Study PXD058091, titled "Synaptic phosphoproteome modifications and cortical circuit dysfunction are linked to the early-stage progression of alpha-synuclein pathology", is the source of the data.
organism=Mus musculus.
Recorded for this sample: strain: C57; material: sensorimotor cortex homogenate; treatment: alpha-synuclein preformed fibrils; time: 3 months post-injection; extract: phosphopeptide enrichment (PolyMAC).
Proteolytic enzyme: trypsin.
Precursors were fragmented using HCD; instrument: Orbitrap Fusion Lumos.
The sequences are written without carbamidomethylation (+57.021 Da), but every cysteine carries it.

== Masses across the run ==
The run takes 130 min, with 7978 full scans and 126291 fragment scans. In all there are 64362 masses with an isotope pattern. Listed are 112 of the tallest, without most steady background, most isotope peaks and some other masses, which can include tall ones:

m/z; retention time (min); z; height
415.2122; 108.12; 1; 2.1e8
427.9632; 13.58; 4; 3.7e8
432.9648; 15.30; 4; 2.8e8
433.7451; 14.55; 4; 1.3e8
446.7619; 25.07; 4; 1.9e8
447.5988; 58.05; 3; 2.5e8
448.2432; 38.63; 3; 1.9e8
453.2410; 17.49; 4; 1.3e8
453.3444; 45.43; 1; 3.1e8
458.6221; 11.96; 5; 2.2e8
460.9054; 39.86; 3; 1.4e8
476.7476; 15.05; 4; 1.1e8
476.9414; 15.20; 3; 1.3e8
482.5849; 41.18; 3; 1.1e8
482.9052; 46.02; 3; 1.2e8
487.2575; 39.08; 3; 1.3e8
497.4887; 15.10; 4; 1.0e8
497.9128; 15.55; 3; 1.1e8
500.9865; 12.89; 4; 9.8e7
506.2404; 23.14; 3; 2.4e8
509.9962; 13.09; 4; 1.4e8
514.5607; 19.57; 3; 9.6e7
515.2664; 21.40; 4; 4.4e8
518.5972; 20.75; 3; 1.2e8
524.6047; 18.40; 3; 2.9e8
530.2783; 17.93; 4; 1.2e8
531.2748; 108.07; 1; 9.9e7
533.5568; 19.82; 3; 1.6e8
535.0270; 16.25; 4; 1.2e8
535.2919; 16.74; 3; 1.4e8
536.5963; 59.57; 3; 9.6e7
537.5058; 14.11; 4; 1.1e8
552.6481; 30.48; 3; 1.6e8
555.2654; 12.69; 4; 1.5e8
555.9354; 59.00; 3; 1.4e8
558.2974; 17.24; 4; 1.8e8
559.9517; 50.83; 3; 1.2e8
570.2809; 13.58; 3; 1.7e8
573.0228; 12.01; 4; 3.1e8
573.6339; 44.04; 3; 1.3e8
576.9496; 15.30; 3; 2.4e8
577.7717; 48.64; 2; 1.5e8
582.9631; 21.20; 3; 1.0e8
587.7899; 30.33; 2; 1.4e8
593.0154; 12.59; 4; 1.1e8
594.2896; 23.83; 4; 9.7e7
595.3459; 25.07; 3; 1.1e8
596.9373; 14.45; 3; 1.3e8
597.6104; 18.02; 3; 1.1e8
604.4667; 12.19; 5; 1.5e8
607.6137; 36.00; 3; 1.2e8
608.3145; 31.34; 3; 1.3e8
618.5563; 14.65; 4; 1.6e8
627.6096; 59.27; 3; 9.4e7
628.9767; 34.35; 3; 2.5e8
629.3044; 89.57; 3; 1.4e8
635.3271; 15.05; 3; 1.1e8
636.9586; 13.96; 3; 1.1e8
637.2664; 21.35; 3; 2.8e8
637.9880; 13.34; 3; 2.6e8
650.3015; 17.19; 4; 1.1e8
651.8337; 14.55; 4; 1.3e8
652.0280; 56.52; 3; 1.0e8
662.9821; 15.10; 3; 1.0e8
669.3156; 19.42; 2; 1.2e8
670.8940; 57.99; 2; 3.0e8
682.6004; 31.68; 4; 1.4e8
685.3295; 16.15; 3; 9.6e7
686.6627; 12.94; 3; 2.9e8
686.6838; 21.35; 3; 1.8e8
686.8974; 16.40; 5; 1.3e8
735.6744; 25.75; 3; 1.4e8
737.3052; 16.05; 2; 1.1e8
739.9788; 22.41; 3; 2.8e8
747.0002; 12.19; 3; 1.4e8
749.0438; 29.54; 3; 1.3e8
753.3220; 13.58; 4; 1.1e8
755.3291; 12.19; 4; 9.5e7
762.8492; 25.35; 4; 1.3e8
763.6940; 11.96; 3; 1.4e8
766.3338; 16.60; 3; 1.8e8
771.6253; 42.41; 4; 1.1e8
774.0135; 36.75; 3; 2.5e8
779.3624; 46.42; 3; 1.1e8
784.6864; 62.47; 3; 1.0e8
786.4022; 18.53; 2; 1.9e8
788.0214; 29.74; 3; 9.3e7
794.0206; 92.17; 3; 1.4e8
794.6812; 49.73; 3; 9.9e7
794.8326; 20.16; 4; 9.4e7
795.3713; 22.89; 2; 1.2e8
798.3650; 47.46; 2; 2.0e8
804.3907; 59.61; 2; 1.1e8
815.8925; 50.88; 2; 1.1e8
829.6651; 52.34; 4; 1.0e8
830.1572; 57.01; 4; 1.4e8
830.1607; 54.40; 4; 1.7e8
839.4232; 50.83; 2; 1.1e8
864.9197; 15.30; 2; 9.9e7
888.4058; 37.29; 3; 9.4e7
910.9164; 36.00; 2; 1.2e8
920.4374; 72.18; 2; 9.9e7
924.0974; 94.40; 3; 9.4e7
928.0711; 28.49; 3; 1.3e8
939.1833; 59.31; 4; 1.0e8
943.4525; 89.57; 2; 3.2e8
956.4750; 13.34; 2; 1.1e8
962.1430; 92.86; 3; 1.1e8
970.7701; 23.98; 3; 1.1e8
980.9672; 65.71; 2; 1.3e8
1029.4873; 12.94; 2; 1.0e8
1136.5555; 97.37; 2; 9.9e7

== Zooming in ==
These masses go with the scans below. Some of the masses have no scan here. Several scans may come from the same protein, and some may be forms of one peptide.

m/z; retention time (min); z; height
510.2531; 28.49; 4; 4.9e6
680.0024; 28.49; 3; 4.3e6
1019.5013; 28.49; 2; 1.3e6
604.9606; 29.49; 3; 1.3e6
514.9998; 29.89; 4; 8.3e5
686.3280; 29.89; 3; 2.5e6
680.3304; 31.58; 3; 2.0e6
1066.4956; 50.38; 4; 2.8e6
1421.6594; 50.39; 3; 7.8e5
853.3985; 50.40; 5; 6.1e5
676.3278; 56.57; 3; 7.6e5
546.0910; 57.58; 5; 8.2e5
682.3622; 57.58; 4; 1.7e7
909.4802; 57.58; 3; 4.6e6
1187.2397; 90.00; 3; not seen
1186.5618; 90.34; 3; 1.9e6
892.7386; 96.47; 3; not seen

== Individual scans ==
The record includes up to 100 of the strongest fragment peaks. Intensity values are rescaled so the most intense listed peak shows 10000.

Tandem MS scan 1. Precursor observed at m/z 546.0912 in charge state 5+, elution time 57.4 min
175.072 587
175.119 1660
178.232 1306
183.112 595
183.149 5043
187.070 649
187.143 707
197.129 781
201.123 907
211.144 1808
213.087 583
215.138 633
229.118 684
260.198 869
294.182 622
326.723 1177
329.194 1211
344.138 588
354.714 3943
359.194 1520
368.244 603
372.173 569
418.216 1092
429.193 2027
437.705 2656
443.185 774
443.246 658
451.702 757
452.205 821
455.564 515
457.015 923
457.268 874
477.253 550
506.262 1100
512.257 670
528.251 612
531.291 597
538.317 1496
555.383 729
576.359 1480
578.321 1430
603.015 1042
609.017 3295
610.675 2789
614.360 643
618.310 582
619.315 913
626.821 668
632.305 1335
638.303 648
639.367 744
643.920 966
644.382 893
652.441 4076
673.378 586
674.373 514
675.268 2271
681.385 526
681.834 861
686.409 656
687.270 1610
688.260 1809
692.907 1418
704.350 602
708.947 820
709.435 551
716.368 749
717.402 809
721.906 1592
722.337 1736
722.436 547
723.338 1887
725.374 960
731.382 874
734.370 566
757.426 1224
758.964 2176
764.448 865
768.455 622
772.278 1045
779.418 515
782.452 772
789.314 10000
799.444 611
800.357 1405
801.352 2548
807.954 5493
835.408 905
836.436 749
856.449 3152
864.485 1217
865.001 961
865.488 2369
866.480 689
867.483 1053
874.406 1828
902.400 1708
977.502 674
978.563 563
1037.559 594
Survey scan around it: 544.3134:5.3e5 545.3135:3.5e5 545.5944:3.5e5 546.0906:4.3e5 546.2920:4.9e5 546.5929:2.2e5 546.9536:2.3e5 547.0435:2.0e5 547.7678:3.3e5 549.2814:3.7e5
First choice: SSNRDDNLPLTEAVRPKT[Phospho]PPVVIK (prob. 99%)
Assignments:
| m/z | ion |
|---|---|
| 175.072 | b2 |
| 260.198 | y2 |
| 294.182 | internal-PPV |
| 326.723 | y6++ |
| 368.244 | y7-H3PO4++ |
| 443.185 | b8-NH3++ |
| 451.702 | b8++ |
| 452.205 | b8++ 13C |
| 555.383 | y5 |
| 609.017 | y16+++ |
| 643.920 | y12-H3PO4++ |
| 652.441 | y6 |
| 675.268 | b6 |
| 692.907 | y12++ |
| 757.426 | y13++ |
| 758.964 | y14-H3PO4++ |
| 772.278 | b7-NH3 |
| 789.314 | b7 |
| 799.444 | y14-NH3++ |
| 807.954 | y14++ |
| 864.485 | y15++ |
| 874.406 | a8 |
| 902.400 | b8 |

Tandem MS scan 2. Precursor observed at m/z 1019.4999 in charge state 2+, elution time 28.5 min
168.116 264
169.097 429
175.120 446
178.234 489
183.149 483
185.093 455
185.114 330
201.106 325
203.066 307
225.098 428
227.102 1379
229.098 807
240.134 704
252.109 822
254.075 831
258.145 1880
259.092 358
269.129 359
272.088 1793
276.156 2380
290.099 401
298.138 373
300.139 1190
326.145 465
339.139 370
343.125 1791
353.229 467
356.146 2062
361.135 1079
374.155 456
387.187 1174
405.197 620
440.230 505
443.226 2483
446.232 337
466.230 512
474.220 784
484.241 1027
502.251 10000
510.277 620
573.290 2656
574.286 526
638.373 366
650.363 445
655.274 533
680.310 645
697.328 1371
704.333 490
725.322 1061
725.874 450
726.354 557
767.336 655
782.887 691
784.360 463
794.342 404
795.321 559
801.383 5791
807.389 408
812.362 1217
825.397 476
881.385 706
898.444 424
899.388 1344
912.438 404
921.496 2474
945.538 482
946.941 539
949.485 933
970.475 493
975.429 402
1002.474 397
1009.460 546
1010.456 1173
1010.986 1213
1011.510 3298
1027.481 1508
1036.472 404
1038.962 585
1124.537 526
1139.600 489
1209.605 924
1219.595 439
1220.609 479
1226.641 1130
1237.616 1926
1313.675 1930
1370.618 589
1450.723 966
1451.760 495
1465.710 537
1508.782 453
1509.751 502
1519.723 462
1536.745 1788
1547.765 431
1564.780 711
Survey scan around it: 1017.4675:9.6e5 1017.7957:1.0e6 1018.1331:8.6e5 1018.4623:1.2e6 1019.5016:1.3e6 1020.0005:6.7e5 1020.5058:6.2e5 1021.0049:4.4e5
First choice: DSSALNHSSKPLPMAPEEK (prob. 99%)
Assignments:
| m/z | ion |
|---|---|
| 169.097 | internal-AP |
| 201.106 | internal-PM-CO |
| 203.066 | b2 |
| 225.098 | internal-HS |
| 227.102 | internal-PE |
| 229.098 | internal-PM |
| 252.109 | internal-NH |
| 258.145 | y2-H2O |
| 259.092 | internal-EE |
| 272.088 | b3-H2O |
| 276.156 | y2 |
| 290.099 | b3 |
| 298.138 | internal-APE |
| 300.139 | internal-PMA |
| 339.139 | internal-NHS |
| 343.125 | b4-H2O |
| 356.146 | internal-PEE |
| 361.135 | b4 |
| 387.187 | y3-H2O |
| 405.197 | y3 |
| 474.220 | b5 |
| 484.241 | y4-H2O |
| 502.251 | y4 |
| 510.277 | internal-PLPMA |
| 573.290 | y5 |
| 655.274 | internal-PMAPEE |
| 697.328 | a7 |
| 704.333 | y6 |
| 725.322 | b7 |
| 725.874 | y13++ |
| 782.887 | y14++ |
| 784.360 | y7-NH3 |
| 794.342 | b8-H2O |
| 795.321 | b8-NH3 |
| 801.383 | y7 |
| 812.362 | b8 |
| 881.385 | b9-H2O |
| 899.388 | b9 |
| 1009.460 | b10-H2O |
| 1010.456 | b10-NH3 |
| 1010.986 | p-NH3++ |
| 1011.510 | y9 |
| 1027.481 | b10 |
| 1124.537 | b11 |
| 1139.600 | y10 |
| 1209.605 | y11-NH3 |
| 1219.595 | b12-H2O |
| 1220.609 | b12-H2O 13C |
| 1226.641 | y11 |
| 1237.616 | b12 |
| 1313.675 | y12 |
| 1450.723 | y13 |
| 1465.710 | b14 |
| 1519.723 | b15-NH3 |
| 1536.745 | b15 |
| 1547.765 | y14-NH3 |
| 1564.780 | y14 |

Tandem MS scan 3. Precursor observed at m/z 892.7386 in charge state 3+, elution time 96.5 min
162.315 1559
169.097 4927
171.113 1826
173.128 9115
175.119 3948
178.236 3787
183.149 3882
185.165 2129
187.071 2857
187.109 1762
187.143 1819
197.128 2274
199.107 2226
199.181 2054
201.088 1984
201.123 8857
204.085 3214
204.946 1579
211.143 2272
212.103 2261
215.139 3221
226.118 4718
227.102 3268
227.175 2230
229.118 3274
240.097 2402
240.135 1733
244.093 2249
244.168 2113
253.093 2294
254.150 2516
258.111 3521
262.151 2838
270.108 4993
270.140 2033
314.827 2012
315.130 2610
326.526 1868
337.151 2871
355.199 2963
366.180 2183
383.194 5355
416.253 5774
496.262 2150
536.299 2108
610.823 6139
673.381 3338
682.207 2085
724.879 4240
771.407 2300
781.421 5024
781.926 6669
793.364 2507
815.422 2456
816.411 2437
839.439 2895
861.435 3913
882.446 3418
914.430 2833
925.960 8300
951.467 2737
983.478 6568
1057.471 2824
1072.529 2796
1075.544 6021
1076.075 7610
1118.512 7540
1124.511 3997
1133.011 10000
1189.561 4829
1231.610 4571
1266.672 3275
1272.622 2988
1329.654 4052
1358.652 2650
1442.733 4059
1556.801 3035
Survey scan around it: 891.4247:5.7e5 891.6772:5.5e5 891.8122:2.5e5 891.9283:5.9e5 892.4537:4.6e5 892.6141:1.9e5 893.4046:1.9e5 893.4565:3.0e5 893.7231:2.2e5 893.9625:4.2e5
First choice: SLLDS[Phospho]DDSSDLLDFALSASRPESR (prob. 90%)
Assignments:
| m/z | ion |
|---|---|
| 173.128 | a2 |
| 175.119 | y1 |
| 201.123 | b2 |
| 262.151 | y2 |
| 610.823 | y11++ |
| 724.879 | y13++ |
| 781.421 | y14++ |
| 781.926 | y14++ 13C |
| 882.446 | y16++ |
| 925.960 | y17++ |
| 983.478 | y18++ |
| 1133.011 | y21-H3PO4++ |
| 1189.561 | y22-H3PO4++ |

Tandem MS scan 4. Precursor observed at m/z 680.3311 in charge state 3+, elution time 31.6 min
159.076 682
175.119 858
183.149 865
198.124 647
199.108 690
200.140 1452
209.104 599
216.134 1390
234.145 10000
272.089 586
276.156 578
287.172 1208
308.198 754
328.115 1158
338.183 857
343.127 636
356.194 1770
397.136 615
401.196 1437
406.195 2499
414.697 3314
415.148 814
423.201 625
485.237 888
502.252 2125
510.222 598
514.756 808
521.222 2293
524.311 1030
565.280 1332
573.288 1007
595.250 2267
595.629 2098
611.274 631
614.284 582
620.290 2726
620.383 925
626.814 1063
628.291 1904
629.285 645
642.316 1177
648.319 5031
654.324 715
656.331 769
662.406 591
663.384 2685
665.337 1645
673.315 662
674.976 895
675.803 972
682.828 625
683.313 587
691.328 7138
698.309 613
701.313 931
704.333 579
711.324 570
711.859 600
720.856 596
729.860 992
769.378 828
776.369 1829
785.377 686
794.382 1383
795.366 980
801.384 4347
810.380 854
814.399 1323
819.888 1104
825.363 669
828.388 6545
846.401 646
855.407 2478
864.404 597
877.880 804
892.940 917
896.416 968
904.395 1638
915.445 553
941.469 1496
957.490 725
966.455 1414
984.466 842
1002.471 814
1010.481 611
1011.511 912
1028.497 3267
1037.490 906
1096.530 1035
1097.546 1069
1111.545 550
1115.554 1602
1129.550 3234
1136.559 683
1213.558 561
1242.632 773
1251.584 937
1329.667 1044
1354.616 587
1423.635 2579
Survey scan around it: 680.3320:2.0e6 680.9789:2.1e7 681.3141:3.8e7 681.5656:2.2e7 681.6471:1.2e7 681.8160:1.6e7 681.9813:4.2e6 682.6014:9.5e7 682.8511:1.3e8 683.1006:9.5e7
Compared with scan 2, the neutral mass is about 0.99 Da heavier. Shared peaks include scan 2's y2, y4, y5, y6, y7 and y9.
First choice: DSSALN[Deamidated]HSSKPLPMAPEEK (prob. 80%)
Assignments:
| m/z | ion |
|---|---|
| 272.089 | b3-H2O |
| 276.156 | y2 |
| 343.127 | b4-H2O |
| 401.196 | y7++ |
| 502.252 | y4 |
| 573.288 | y5 |
| 704.333 | y6 |
| 769.378 | b15++ |
| 801.384 | y7 |
| 1011.511 | y9 |

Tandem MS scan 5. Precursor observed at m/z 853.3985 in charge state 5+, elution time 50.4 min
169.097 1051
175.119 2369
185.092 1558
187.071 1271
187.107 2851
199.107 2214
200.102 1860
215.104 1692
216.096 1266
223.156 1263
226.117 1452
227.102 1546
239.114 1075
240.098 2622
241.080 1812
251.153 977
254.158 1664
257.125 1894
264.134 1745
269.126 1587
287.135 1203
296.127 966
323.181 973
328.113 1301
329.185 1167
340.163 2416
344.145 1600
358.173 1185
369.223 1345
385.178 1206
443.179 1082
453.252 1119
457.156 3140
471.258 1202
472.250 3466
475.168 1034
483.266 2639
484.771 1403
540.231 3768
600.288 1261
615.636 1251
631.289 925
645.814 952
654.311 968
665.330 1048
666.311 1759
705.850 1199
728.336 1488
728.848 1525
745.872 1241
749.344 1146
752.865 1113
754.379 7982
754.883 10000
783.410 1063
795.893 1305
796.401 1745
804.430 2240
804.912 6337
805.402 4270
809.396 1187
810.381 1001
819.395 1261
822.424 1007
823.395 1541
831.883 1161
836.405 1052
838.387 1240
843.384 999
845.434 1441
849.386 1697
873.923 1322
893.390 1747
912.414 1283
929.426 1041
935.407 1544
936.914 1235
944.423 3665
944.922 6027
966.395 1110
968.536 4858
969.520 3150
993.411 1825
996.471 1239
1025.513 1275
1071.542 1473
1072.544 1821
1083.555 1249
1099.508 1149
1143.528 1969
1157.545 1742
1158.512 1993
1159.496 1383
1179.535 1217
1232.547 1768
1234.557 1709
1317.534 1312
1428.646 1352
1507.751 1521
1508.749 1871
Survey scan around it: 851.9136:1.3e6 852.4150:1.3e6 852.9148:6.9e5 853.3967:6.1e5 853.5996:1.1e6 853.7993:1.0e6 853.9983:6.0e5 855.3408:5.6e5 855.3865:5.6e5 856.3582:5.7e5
First choice: LSAGAAPSEES[Phospho]PERPVEPTEEQQQQPPTEDPQFLHQAK (prob. 50%); else LSAGAAPS[Phospho]EESPERPVEPTEEQQQQPPTEDPQFLHQAK (prob. 5%)
Assignments, assuming the first:
| m/z | ion |
|---|---|
| 329.185 | b4 |
| 453.252 | b6-H2O |
| 471.258 | b6 |
| 483.266 | y4 |
| 484.771 | y8++ |
| 705.850 | y12++ |
| 745.872 | y13-NH3++ |
| 754.379 | y13++ |
| 754.883 | y13++ 13C |
| 809.396 | y14-H2O++ |
| 873.923 | y15-NH3++ |
| 968.536 | y8 |
| 1083.555 | y9 |
| 1232.547 | y31+++ |
| 1507.751 | y13 |
| 1508.749 | y13 13C |

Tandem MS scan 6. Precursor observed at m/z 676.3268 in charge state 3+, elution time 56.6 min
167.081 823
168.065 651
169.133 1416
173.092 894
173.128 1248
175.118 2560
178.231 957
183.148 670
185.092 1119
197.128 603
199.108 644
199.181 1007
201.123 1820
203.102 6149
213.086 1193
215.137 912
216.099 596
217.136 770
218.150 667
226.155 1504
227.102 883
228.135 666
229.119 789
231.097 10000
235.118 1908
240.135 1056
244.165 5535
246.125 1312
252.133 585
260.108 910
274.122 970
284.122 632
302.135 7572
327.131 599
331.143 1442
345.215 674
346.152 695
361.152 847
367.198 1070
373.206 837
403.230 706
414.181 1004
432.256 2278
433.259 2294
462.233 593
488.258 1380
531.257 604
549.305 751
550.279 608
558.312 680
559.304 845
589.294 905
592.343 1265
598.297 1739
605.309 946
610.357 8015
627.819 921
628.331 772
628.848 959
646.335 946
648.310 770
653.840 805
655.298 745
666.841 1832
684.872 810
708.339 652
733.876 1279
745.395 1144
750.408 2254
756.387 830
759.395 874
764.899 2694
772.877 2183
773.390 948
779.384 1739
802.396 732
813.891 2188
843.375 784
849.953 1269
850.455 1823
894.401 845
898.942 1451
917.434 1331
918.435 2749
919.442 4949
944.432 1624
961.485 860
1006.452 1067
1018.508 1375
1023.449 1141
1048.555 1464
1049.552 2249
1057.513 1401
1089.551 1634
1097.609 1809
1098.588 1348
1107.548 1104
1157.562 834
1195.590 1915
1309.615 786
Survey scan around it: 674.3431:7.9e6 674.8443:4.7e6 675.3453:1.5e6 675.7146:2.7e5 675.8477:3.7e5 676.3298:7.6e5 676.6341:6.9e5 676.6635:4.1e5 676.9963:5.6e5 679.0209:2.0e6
First choice: TEAVCLSAPHLAS[Phospho]PPATPK (prob. 99%)
Assignments:
| m/z | ion |
|---|---|
| 173.092 | internal-AT |
| 173.128 | internal-LS-CO |
| 199.108 | internal-TP |
| 201.123 | internal-LS |
| 203.102 | a2 |
| 213.086 | b2-H2O |
| 226.155 | y2-H2O |
| 231.097 | b2 |
| 235.118 | internal-PH |
| 244.165 | y2 |
| 246.125 | internal-CL-CO |
| 260.108 | internal-VC |
| 274.122 | internal-CL |
| 284.122 | b3-H2O |
| 302.135 | b3 |
| 331.143 | internal-AVC |
| 345.215 | y3 |
| 361.152 | internal-CLS |
| 367.198 | internal-PPAT |
| 432.256 | y9-H3PO4++ |
| 549.305 | y11-H3PO4++ |
| 589.294 | y11-H2O++ |
| 592.343 | y6-H2O |
| 598.297 | y11++ |
| 610.357 | y6 |
| 733.876 | y14++ |
| 750.408 | y8-H3PO4 |
| 764.899 | y15-H3PO4++ |
| 813.891 | y15++ |
| 849.953 | y17-H3PO4++ |
| 850.455 | y17-H3PO4++ 13C |
| 898.942 | y17++ |
| 961.485 | y9 |
| 1097.609 | y11-H3PO4 |
| 1195.590 | y11 |

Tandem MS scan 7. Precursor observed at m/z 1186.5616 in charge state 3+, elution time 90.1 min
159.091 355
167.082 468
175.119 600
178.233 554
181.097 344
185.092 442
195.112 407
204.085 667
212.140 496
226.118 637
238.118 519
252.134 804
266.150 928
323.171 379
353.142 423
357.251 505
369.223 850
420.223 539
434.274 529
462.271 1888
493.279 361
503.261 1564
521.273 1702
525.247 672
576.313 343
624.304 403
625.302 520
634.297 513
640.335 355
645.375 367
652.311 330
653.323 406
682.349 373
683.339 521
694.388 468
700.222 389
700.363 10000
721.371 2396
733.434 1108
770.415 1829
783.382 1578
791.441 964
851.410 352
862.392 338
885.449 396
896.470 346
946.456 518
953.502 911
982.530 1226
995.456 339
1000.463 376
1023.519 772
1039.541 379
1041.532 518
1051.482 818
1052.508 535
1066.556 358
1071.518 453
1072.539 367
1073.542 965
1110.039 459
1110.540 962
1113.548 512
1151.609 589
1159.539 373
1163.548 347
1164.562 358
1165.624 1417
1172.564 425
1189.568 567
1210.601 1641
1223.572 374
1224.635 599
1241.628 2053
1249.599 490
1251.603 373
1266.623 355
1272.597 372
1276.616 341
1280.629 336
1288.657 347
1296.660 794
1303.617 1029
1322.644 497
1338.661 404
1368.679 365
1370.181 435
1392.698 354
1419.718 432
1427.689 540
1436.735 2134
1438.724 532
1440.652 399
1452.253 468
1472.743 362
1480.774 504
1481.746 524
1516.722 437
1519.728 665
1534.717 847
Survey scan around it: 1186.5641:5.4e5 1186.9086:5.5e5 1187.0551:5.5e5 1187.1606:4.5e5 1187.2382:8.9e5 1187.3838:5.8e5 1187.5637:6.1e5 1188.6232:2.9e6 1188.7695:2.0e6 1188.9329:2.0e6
First choice: GAMPPAPVPPGTPAPPGPATMMPDGTLGLT[Phospho]PPTTER (prob. 90%)
Assignments:
| m/z | ion |
|---|---|
| 175.119 | y1 |
| 226.118 | internal-GPA |
| 252.134 | internal-PPG |
| 266.150 | internal-PPA |
| 323.171 | internal-APPG |
| 420.223 | internal-PAPPG |
| 462.271 | internal-PPAPV |
| 521.273 | internal-PPGTPA |
| 525.247 | b6 |
| 624.304 | y11-H2O++ |
| 682.349 | y6-H2O |
| 683.339 | y6-NH3 |
| 700.363 | y6 |
| 721.371 | b8 |
| 896.470 | y8-H3PO4 |
| 953.502 | y9-H3PO4 |
| 1051.482 | y9 |
| 1073.542 | b12 |
| 1110.039 | y22-H3PO4++ |
| 1110.540 | y22-H3PO4++ 13C |
| 1164.562 | y10 |
| 1241.628 | b14 |
| 1322.644 | y12 |
| 1370.181 | y28-H3PO4++ |
| 1419.718 | y29-H3PO4++ |
| 1436.735 | y14-H3PO4 |
| 1516.722 | y14-H2O |
| 1534.717 | y14 |

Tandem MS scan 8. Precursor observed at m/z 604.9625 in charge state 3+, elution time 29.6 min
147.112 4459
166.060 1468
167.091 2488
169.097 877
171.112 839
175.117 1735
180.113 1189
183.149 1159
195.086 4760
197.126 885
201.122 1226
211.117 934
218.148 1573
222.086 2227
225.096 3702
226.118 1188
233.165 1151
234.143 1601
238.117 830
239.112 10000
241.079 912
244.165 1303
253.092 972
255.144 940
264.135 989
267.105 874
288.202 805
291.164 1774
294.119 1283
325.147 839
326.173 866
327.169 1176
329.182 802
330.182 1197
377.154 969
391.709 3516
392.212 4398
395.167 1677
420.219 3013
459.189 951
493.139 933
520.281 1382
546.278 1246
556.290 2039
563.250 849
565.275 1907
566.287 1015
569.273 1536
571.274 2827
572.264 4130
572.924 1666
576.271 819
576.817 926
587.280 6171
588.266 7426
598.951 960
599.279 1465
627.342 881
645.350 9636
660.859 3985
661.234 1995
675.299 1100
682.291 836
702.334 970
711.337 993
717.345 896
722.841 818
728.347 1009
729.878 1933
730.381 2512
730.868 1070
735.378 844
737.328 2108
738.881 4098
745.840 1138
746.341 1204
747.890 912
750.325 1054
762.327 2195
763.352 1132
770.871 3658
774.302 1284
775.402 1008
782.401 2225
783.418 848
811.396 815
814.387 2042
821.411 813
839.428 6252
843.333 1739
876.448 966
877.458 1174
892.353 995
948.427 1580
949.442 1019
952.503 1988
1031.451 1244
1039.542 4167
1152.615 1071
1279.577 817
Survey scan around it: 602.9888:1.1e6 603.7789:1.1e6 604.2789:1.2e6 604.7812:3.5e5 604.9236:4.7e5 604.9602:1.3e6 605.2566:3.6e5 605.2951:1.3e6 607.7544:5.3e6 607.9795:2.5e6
First choice: THSS[Phospho]PALSLGHGPVTGSK (prob. 65%); else THS[Phospho]SPALSLGHGPVTGSK (prob. 30%)
Assignments, assuming the first:
| m/z | ion |
|---|---|
| 147.112 | y1 |
| 167.091 | internal-GH-CO |
| 169.097 | internal-PA |
| 171.112 | internal-LG |
| 195.086 | internal-GH |
| 197.126 | internal-PV |
| 201.122 | internal-LS |
| 211.117 | a2 |
| 225.096 | internal-HS |
| 234.143 | y2 |
| 239.112 | b2 |
| 291.164 | y3 |
| 391.709 | y8++ |
| 392.212 | y4 |
| 395.167 | b4-H3PO4 |
| 420.219 | y9++ |
| 493.139 | b4 |
| 520.281 | y11++ |
| 563.250 | b6-H3PO4 |
| 571.274 | y17+++ |
| 576.817 | y12++ |
| 598.951 | p-H2O+++ |
| 599.279 | p-NH3+++ |
| 627.342 | y7-H2O |
| 645.350 | y7 |
| 660.859 | y14++ |
| 661.234 | b6 |
| 702.334 | b14-H2O++ |
| 711.337 | b14++ |
| 738.881 | y16-H3PO4++ |
| 774.302 | b7 |
| 782.401 | y8 |
| 821.411 | y9-H2O |
| 839.428 | y9 |
| 843.333 | b8-H2O |
| 876.448 | b9-H3PO4 |
| 952.503 | y10 |
| 1031.451 | b10 |
| 1039.542 | y11 |
| 1152.615 | y12 |

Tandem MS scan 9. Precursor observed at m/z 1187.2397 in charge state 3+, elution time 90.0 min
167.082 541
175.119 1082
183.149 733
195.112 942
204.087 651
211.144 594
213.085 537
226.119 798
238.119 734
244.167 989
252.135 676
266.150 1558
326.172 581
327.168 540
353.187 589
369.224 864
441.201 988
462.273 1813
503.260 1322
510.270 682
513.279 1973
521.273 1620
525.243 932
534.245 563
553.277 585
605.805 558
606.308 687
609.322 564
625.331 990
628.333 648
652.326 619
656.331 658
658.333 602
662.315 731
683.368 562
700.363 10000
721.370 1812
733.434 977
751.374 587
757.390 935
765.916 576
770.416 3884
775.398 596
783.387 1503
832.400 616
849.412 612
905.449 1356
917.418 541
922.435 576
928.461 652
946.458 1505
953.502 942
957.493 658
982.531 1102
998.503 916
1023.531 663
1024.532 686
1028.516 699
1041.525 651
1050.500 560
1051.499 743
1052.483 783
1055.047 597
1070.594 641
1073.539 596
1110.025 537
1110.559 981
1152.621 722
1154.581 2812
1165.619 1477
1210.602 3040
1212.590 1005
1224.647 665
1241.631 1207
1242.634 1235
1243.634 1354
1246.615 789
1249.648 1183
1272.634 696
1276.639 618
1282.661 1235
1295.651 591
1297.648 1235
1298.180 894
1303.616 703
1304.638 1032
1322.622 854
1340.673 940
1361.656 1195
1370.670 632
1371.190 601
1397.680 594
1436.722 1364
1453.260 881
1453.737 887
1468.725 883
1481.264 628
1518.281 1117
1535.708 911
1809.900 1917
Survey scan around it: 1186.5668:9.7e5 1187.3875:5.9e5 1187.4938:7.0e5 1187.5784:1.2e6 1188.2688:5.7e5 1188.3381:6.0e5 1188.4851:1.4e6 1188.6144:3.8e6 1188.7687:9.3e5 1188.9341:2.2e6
First choice: GAMPPAPVPPGTPAPPGPATMMPDGTLGLT[Phospho]PPTTER as its M+2 isotope (prob. 75%)
Assignments:
| m/z | ion |
|---|---|
| 175.119 | y1 |
| 226.119 | internal-GPA |
| 252.135 | internal-PPG |
| 266.150 | internal-PPA |
| 327.168 | internal-GTPA |
| 462.273 | internal-PPAPV |
| 521.273 | internal-PPGTPA |
| 525.243 | b6 |
| 700.363 | y6 |
| 721.370 | b8 |
| 783.387 | y7-H3PO4 |
| 953.502 | y9-H3PO4 |
| 1051.499 | y9 |
| 1073.539 | b12 |
| 1110.025 | y22-H3PO4++ |
| 1224.647 | y12-H3PO4 |
| 1241.631 | b14 |
| 1242.634 | b14 13C |
| 1243.634 | b14 13C2 |
| 1304.638 | y12-H2O |
| 1322.622 | y12 |
| 1361.656 | y27-H2O++ |
| 1436.722 | y14-H3PO4 |
| 1468.725 | y29++ |

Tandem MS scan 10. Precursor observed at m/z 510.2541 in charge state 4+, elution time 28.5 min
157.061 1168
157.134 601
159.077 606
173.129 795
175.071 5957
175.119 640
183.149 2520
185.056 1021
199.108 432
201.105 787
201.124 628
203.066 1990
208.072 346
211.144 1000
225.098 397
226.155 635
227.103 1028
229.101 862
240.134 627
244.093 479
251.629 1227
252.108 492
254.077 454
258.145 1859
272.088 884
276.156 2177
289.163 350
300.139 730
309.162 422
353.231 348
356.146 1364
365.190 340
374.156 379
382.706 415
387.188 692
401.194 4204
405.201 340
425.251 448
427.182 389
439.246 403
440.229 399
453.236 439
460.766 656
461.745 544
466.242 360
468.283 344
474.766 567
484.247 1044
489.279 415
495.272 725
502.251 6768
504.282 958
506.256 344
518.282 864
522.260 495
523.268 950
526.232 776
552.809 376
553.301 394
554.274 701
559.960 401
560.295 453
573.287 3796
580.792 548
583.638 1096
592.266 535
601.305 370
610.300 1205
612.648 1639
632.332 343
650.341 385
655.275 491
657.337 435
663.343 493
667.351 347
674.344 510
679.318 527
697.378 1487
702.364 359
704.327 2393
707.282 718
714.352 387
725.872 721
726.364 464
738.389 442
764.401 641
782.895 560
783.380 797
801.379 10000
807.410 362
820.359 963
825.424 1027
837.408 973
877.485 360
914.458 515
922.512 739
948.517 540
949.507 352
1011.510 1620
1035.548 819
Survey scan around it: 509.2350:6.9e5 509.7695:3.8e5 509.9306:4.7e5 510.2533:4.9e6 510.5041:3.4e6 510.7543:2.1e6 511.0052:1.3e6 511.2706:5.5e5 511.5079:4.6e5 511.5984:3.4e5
Same neutral mass as scan 2, in a different charge state and at about the same time. The peaks in common include that scan's y3, y4, y5, y6, y7, y9, y13++ and y14++.
First choice: DSSALNHSSKPLPMAPEEK (prob. 99%)
Assignments:
| m/z | ion |
|---|---|
| 159.077 | internal-SA |
| 175.071 | a2 |
| 183.149 | internal-PL-CO |
| 185.056 | b2-H2O |
| 199.108 | internal-PE-CO |
| 201.105 | internal-PM-CO |
| 203.066 | b2 |
| 211.144 | internal-PL |
| 225.098 | internal-HS |
| 226.155 | internal-KP |
| 227.103 | internal-PE |
| 229.101 | internal-PM |
| 251.629 | y4++ |
| 252.108 | internal-NH |
| 258.145 | y2-H2O |
| 272.088 | b3-H2O |
| 276.156 | y2 |
| 300.139 | internal-PMA |
| 356.146 | internal-PEE |
| 365.190 | internal-LNH |
| 387.188 | y3-H2O |
| 401.194 | y7++ |
| 405.201 | y3 |
| 427.182 | internal-APEE |
| 440.229 | internal-HSSK |
| 484.247 | y13+++ |
| 502.251 | y4 |
| 506.256 | y9++ |
| 522.260 | y14+++ |
| 526.232 | internal-PMAPE |
| 559.960 | y15+++ |
| 560.295 | y15+++ 13C |
| 573.287 | y5 |
| 583.638 | y16+++ |
| 610.300 | b12-H2O++ |
| 612.648 | y17+++ |
| 655.275 | internal-PMAPEE |
| 657.337 | y12++ |
| 704.327 | y6 |
| 725.872 | y13++ |
| 782.895 | y14++ |
| 783.380 | y7-H2O |
| 801.379 | y7 |
| 914.458 | y8 |
| 1011.510 | y9 |

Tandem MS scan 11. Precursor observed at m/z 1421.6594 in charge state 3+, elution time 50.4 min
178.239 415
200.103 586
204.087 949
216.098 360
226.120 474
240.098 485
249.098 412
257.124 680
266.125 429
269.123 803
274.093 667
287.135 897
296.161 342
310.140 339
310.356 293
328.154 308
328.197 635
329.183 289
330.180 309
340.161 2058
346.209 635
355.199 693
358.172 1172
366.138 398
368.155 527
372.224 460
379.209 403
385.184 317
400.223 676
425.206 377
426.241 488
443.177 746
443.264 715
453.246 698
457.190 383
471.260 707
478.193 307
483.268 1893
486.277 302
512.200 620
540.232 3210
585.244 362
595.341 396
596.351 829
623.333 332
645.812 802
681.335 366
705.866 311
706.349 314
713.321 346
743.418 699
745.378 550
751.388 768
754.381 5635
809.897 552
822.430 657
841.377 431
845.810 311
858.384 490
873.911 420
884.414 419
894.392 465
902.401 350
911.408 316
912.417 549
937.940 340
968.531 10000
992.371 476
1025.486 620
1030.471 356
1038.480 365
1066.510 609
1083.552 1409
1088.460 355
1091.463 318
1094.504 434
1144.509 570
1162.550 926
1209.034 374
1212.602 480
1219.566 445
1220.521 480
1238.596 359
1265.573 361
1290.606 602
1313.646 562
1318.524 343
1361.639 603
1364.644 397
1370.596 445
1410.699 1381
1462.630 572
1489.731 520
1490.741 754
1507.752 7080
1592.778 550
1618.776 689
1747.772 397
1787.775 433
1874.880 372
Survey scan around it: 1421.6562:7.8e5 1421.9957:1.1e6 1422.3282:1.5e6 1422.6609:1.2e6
First choice: LSAGAAPSEES[Phospho]PERPVEPTEEQQQQPPTEDPQFLHQAK (prob. 75%); else LSAGAAPS[Phospho]EESPERPVEPTEEQQQQPPTEDPQFLHQAK (prob. 10%)
Assignments, assuming the first:
| m/z | ion |
|---|---|
| 200.103 | internal-QA |
| 216.098 | internal-SAG |
| 226.120 | internal-QP |
| 257.124 | internal-QQ |
| 266.125 | internal-HQ |
| 287.135 | internal-SAGA |
| 296.161 | internal-PPT |
| 328.197 | y3-H2O |
| 329.183 | b4 |
| 346.209 | y3 |
| 372.224 | a5 |
| 379.209 | internal-LHQ |
| 385.184 | internal-QQQ |
| 400.223 | b5 |
| 425.206 | internal-PPTE |
| 443.177 | internal-PSEE |
| 443.264 | a6 |
| 453.246 | b6-H2O |
| 457.190 | internal-EPTE |
| 471.260 | b6 |
| 483.268 | y4 |
| 540.232 | internal-PPTED |
| 596.351 | y5 |
| 623.333 | internal-PQFLH |
| 705.866 | y12++ |
| 743.418 | y6 |
| 745.378 | y13-H2O++ |
| 751.388 | internal-PQFLHQ |
| 754.381 | y13++ |
| 809.897 | y14-NH3++ |
| 873.911 | y15-NH3++ |
| 894.392 | b17++ |
| 937.940 | y16-NH3++ |
| 968.531 | y8 |
| 1083.552 | y9 |
| 1212.602 | y10 |
| 1238.596 | y21++ |
| 1265.573 | b24-H3PO4++ |
| 1313.646 | y11 |
| 1364.644 | b14-H3PO4 |
| 1410.699 | y12 |
| 1462.630 | b14 |
| 1489.731 | y13-H2O |
| 1490.741 | y13-NH3 |
| 1507.752 | y13 |
| 1618.776 | y14-NH3 |
| 1787.775 | b17 |
| 1874.880 | y16-NH3 |

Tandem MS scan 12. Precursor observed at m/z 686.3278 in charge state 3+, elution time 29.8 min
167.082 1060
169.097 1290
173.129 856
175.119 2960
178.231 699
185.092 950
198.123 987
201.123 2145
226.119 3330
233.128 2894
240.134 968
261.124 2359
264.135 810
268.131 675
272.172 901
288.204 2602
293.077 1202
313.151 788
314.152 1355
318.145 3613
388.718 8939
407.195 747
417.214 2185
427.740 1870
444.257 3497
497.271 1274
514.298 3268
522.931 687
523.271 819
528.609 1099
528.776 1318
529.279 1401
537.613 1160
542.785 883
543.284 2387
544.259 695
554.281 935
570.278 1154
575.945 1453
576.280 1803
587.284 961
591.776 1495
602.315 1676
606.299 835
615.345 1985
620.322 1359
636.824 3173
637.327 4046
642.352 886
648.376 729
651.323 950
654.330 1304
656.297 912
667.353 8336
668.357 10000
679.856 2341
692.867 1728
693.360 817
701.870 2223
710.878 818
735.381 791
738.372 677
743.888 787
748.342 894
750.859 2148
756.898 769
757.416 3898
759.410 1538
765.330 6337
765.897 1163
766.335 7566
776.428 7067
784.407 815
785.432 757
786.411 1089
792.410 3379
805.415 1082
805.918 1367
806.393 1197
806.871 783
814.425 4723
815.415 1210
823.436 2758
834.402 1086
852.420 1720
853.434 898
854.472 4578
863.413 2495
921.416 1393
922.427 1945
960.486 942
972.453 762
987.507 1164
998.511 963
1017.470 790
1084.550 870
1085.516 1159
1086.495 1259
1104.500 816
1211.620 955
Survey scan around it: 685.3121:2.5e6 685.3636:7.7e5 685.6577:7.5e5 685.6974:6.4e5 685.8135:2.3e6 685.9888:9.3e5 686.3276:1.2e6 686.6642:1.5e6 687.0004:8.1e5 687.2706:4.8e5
First choice: LSMPQS[Phospho]AAVNTTPPHNRR (prob. 95%)
Assignments:
| m/z | ion |
|---|---|
| 173.129 | a2 |
| 175.119 | y1 |
| 201.123 | b2 |
| 314.152 | b3-H2O |
| 388.718 | y6++ |
| 575.945 | y15+++ |
| 576.280 | y15+++ 13C |
| 602.315 | internal-PPHNR |
| 667.353 | y12++ |
| 701.870 | y13-H3PO4++ |
| 750.859 | y13++ |
| 765.897 | y14-H3PO4++ |
| 776.428 | y6 |
| 806.871 | b15++ |
| 814.425 | y15-H3PO4++ |
| 863.413 | y15++ |
| 972.453 | y17++ |

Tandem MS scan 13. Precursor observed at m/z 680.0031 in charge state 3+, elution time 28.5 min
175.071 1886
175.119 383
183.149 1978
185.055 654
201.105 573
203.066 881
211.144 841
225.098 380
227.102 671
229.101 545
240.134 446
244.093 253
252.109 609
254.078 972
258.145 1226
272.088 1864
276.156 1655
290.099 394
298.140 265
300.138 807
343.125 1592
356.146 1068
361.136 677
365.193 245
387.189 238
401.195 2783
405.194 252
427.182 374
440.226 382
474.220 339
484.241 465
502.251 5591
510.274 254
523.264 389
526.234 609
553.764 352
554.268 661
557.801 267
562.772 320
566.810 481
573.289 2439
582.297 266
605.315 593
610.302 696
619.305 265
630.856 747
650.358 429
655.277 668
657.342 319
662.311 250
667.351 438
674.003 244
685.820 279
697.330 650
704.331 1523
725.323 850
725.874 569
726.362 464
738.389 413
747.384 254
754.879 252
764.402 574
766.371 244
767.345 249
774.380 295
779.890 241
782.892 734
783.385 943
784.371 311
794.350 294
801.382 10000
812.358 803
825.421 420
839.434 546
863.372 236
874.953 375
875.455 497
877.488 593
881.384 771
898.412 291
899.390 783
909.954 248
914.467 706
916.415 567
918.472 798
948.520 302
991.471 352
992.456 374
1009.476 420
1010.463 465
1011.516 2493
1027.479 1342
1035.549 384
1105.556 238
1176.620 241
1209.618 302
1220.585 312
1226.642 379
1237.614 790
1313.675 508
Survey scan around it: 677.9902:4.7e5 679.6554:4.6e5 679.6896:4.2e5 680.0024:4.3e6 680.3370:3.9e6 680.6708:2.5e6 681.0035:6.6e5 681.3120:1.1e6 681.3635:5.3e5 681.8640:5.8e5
The same neutral mass as scan 10, at another charge and at about the same time. Shared peaks include scan 10's y6, y7, y7++, y8, y9, y12++, y13++ and y14++.
First choice: DSSALNHSSKPLPMAPEEK (prob. 99%)
Assignments:
| m/z | ion |
|---|---|
| 175.071 | a2 |
| 183.149 | internal-PL-CO |
| 185.055 | b2-H2O |
| 201.105 | internal-PM-CO |
| 203.066 | b2 |
| 211.144 | internal-PL |
| 225.098 | internal-HS |
| 227.102 | internal-PE |
| 229.101 | internal-PM |
| 252.109 | internal-NH |
| 258.145 | y2-H2O |
| 272.088 | b3-H2O |
| 276.156 | y2 |
| 290.099 | b3 |
| 298.140 | internal-APE |
| 300.138 | internal-PMA |
| 343.125 | b4-H2O |
| 356.146 | internal-PEE |
| 361.136 | b4 |
| 365.193 | internal-LNH |
| 387.189 | y3-H2O |
| 401.195 | y7++ |
| 405.194 | y3 |
| 427.182 | internal-APEE |
| 440.226 | internal-HSSK |
| 474.220 | b5 |
| 484.241 | y4-H2O |
| 502.251 | y4 |
| 510.274 | internal-PLPMA |
| 526.234 | internal-PMAPE |
| 553.764 | b11-H2O++ |
| 562.772 | b11++ |
| 573.289 | y5 |
| 605.315 | y11-NH3++ |
| 610.302 | b12-H2O++ |
| 619.305 | b12++ |
| 655.277 | internal-PMAPEE |
| 657.342 | y12++ |
| 674.003 | p-H2O+++ |
| 697.330 | a7 |
| 704.331 | y6 |
| 725.323 | b7 |
| 725.874 | y13++ |
| 774.380 | y14-NH3++ |
| 782.892 | y14++ |
| 794.350 | b8-H2O |
| 801.382 | y7 |
| 812.358 | b8 |
| 839.434 | y15++ |
| 874.953 | y16++ |
| 875.455 | y16++ 13C |
| 881.384 | b9-H2O |
| 899.390 | b9 |
| 909.954 | y17-NH3++ |
| 914.467 | y8 |
| 918.472 | y17++ |
| 1009.476 | b10-H2O |
| 1010.463 | b10-NH3 |
| 1011.516 | y9 |
| 1027.479 | b10 |
| 1209.618 | y11-NH3 |
| 1220.585 | b12-NH3 |
| 1226.642 | y11 |
| 1237.614 | b12 |
| 1313.675 | y12 |

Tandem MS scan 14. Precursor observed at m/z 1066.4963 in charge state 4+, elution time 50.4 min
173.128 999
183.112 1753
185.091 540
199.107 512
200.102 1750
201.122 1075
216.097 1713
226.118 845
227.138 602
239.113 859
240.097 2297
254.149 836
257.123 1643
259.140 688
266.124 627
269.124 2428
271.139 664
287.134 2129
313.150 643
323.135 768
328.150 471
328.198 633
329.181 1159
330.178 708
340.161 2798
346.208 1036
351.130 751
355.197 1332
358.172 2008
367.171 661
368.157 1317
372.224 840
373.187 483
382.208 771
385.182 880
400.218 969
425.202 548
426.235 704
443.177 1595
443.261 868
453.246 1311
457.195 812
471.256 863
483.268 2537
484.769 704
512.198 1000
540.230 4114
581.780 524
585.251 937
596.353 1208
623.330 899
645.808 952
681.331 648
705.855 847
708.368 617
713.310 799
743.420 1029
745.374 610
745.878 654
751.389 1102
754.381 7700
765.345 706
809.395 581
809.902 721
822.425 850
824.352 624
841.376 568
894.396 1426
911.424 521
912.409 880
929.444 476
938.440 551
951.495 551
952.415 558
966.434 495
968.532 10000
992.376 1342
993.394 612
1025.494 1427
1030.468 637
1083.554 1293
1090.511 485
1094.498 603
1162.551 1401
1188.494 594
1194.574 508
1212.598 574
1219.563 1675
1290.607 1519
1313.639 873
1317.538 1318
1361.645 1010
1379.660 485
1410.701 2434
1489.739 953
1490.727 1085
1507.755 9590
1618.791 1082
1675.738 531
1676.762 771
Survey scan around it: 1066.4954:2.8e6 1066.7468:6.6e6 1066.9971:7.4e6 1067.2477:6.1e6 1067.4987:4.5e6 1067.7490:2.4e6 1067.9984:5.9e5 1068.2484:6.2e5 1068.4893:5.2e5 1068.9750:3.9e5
First choice: LSAGAAPSEES[Phospho]PERPVEPTEEQQQQPPTEDPQFLHQAK (prob. 60%); else LSAGAAPS[Phospho]EESPERPVEPTEEQQQQPPTEDPQFLHQAK (prob. 30%)
Assignments, assuming the first:
| m/z | ion |
|---|---|
| 173.128 | a2 |
| 183.112 | b2-H2O |
| 185.091 | internal-PS |
| 199.107 | internal-PT |
| 200.102 | internal-QA |
| 201.122 | b2 |
| 216.097 | internal-SAG |
| 226.118 | internal-QP |
| 254.149 | b3-H2O |
| 257.123 | internal-QQ |
| 266.124 | internal-HQ |
| 271.139 | internal-AGAA |
| 287.134 | internal-SAGA |
| 328.150 | internal-EPT |
| 328.198 | y3-H2O |
| 329.181 | b4 |
| 346.208 | y3 |
| 372.224 | a5 |
| 373.187 | internal-PQF |
| 382.208 | b5-H2O |
| 385.182 | internal-QQQ |
| 400.218 | b5 |
| 425.202 | internal-PPTE |
| 443.177 | internal-PSEE |
| 443.261 | a6 |
| 453.246 | b6-H2O |
| 457.195 | internal-EPTE |
| 471.256 | b6 |
| 483.268 | y4 |
| 484.769 | y8++ |
| 540.230 | internal-PPTED |
| 585.251 | internal-PTEEQ |
| 596.353 | y5 |
| 623.330 | internal-PQFLH |
| 705.855 | y12++ |
| 708.368 | internal-PERPVE |
| 713.310 | internal-PTEEQQ |
| 743.420 | y6 |
| 745.374 | y13-H2O++ |
| 745.878 | y13-H2O++ 13C |
| 751.389 | internal-PQFLHQ |
| 754.381 | y13++ |
| 809.902 | y14-NH3++ |
| 894.396 | b17++ |
| 951.495 | y8-NH3 |
| 968.532 | y8 |
| 1083.554 | y9 |
| 1212.598 | y10 |
| 1313.639 | y11 |
| 1410.701 | y12 |
| 1489.739 | y13-H2O |
| 1490.727 | y13-NH3 |
| 1507.755 | y13 |
| 1618.791 | y14-NH3 |

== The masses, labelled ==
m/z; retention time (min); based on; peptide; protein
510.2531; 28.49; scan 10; DSSALNHSSKPLPMAPEEK; Pak3
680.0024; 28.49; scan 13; DSSALNHSSKPLPMAPEEK; Pak3
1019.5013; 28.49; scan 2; DSSALNHSSKPLPMAPEEK; Pak3
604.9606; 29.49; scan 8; THSS[Phospho]PALSLGHGPVTGSK (site uncertain); Psd2
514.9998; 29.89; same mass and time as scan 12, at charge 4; LSMPQS[Phospho]AAVNTTPPHNRR; Ralgapb
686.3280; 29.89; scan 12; LSMPQS[Phospho]AAVNTTPPHNRR; Ralgapb
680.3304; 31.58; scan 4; DSSALN[Deamidated]HSSKPLPMAPEEK (uncertain); Pak3, if the peptide is right
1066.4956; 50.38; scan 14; LSAGAAPSEES[Phospho]PERPVEPTEEQQQQPPTEDPQFLHQAK (site uncertain); Syap1
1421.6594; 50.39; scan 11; LSAGAAPSEES[Phospho]PERPVEPTEEQQQQPPTEDPQFLHQAK (site uncertain); Syap1
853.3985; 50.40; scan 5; LSAGAAPSEES[Phospho]PERPVEPTEEQQQQPPTEDPQFLHQAK (only a guess); Syap1, if the peptide is right
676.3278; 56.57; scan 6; TEAVCLSAPHLAS[Phospho]PPATPK; Ahdc1
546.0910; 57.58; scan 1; SSNRDDNLPLTEAVRPKT[Phospho]PPVVIK; Syap1
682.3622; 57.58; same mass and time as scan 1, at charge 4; SSNRDDNLPLTEAVRPKT[Phospho]PPVVIK; Syap1
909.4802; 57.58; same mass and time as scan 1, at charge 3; SSNRDDNLPLTEAVRPKT[Phospho]PPVVIK; Syap1
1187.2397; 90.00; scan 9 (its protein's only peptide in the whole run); GAMPPAPVPPGTPAPPGPATMMPDGTLGLT[Phospho]PPTTER as its M+2 isotope (uncertain); Nono, if the peptide is right (rests on one peptide)
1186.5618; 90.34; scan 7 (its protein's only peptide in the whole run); GAMPPAPVPPGTPAPPGPATMMPDGTLGLT[Phospho]PPTTER; Nono (rests on one peptide)
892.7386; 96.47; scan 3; SLLDS[Phospho]DDSSDLLDFALSASRPESR; Ahdc1

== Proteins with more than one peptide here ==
- Scans 1, 11 and 14: 2 peptides of Synapse-associated protein 1 (Syap1, Q9D5V6). These scans cover residues 32-69 and 245-268 of its 365 residues. Scan 5 may belong here too.
- Scans 3 and 6: 2 peptides of Transcription factor Gibbin (Ahdc1, Q6PAL7). These scans cover residues 838-861 and 1486-1504 of its 1594 residues.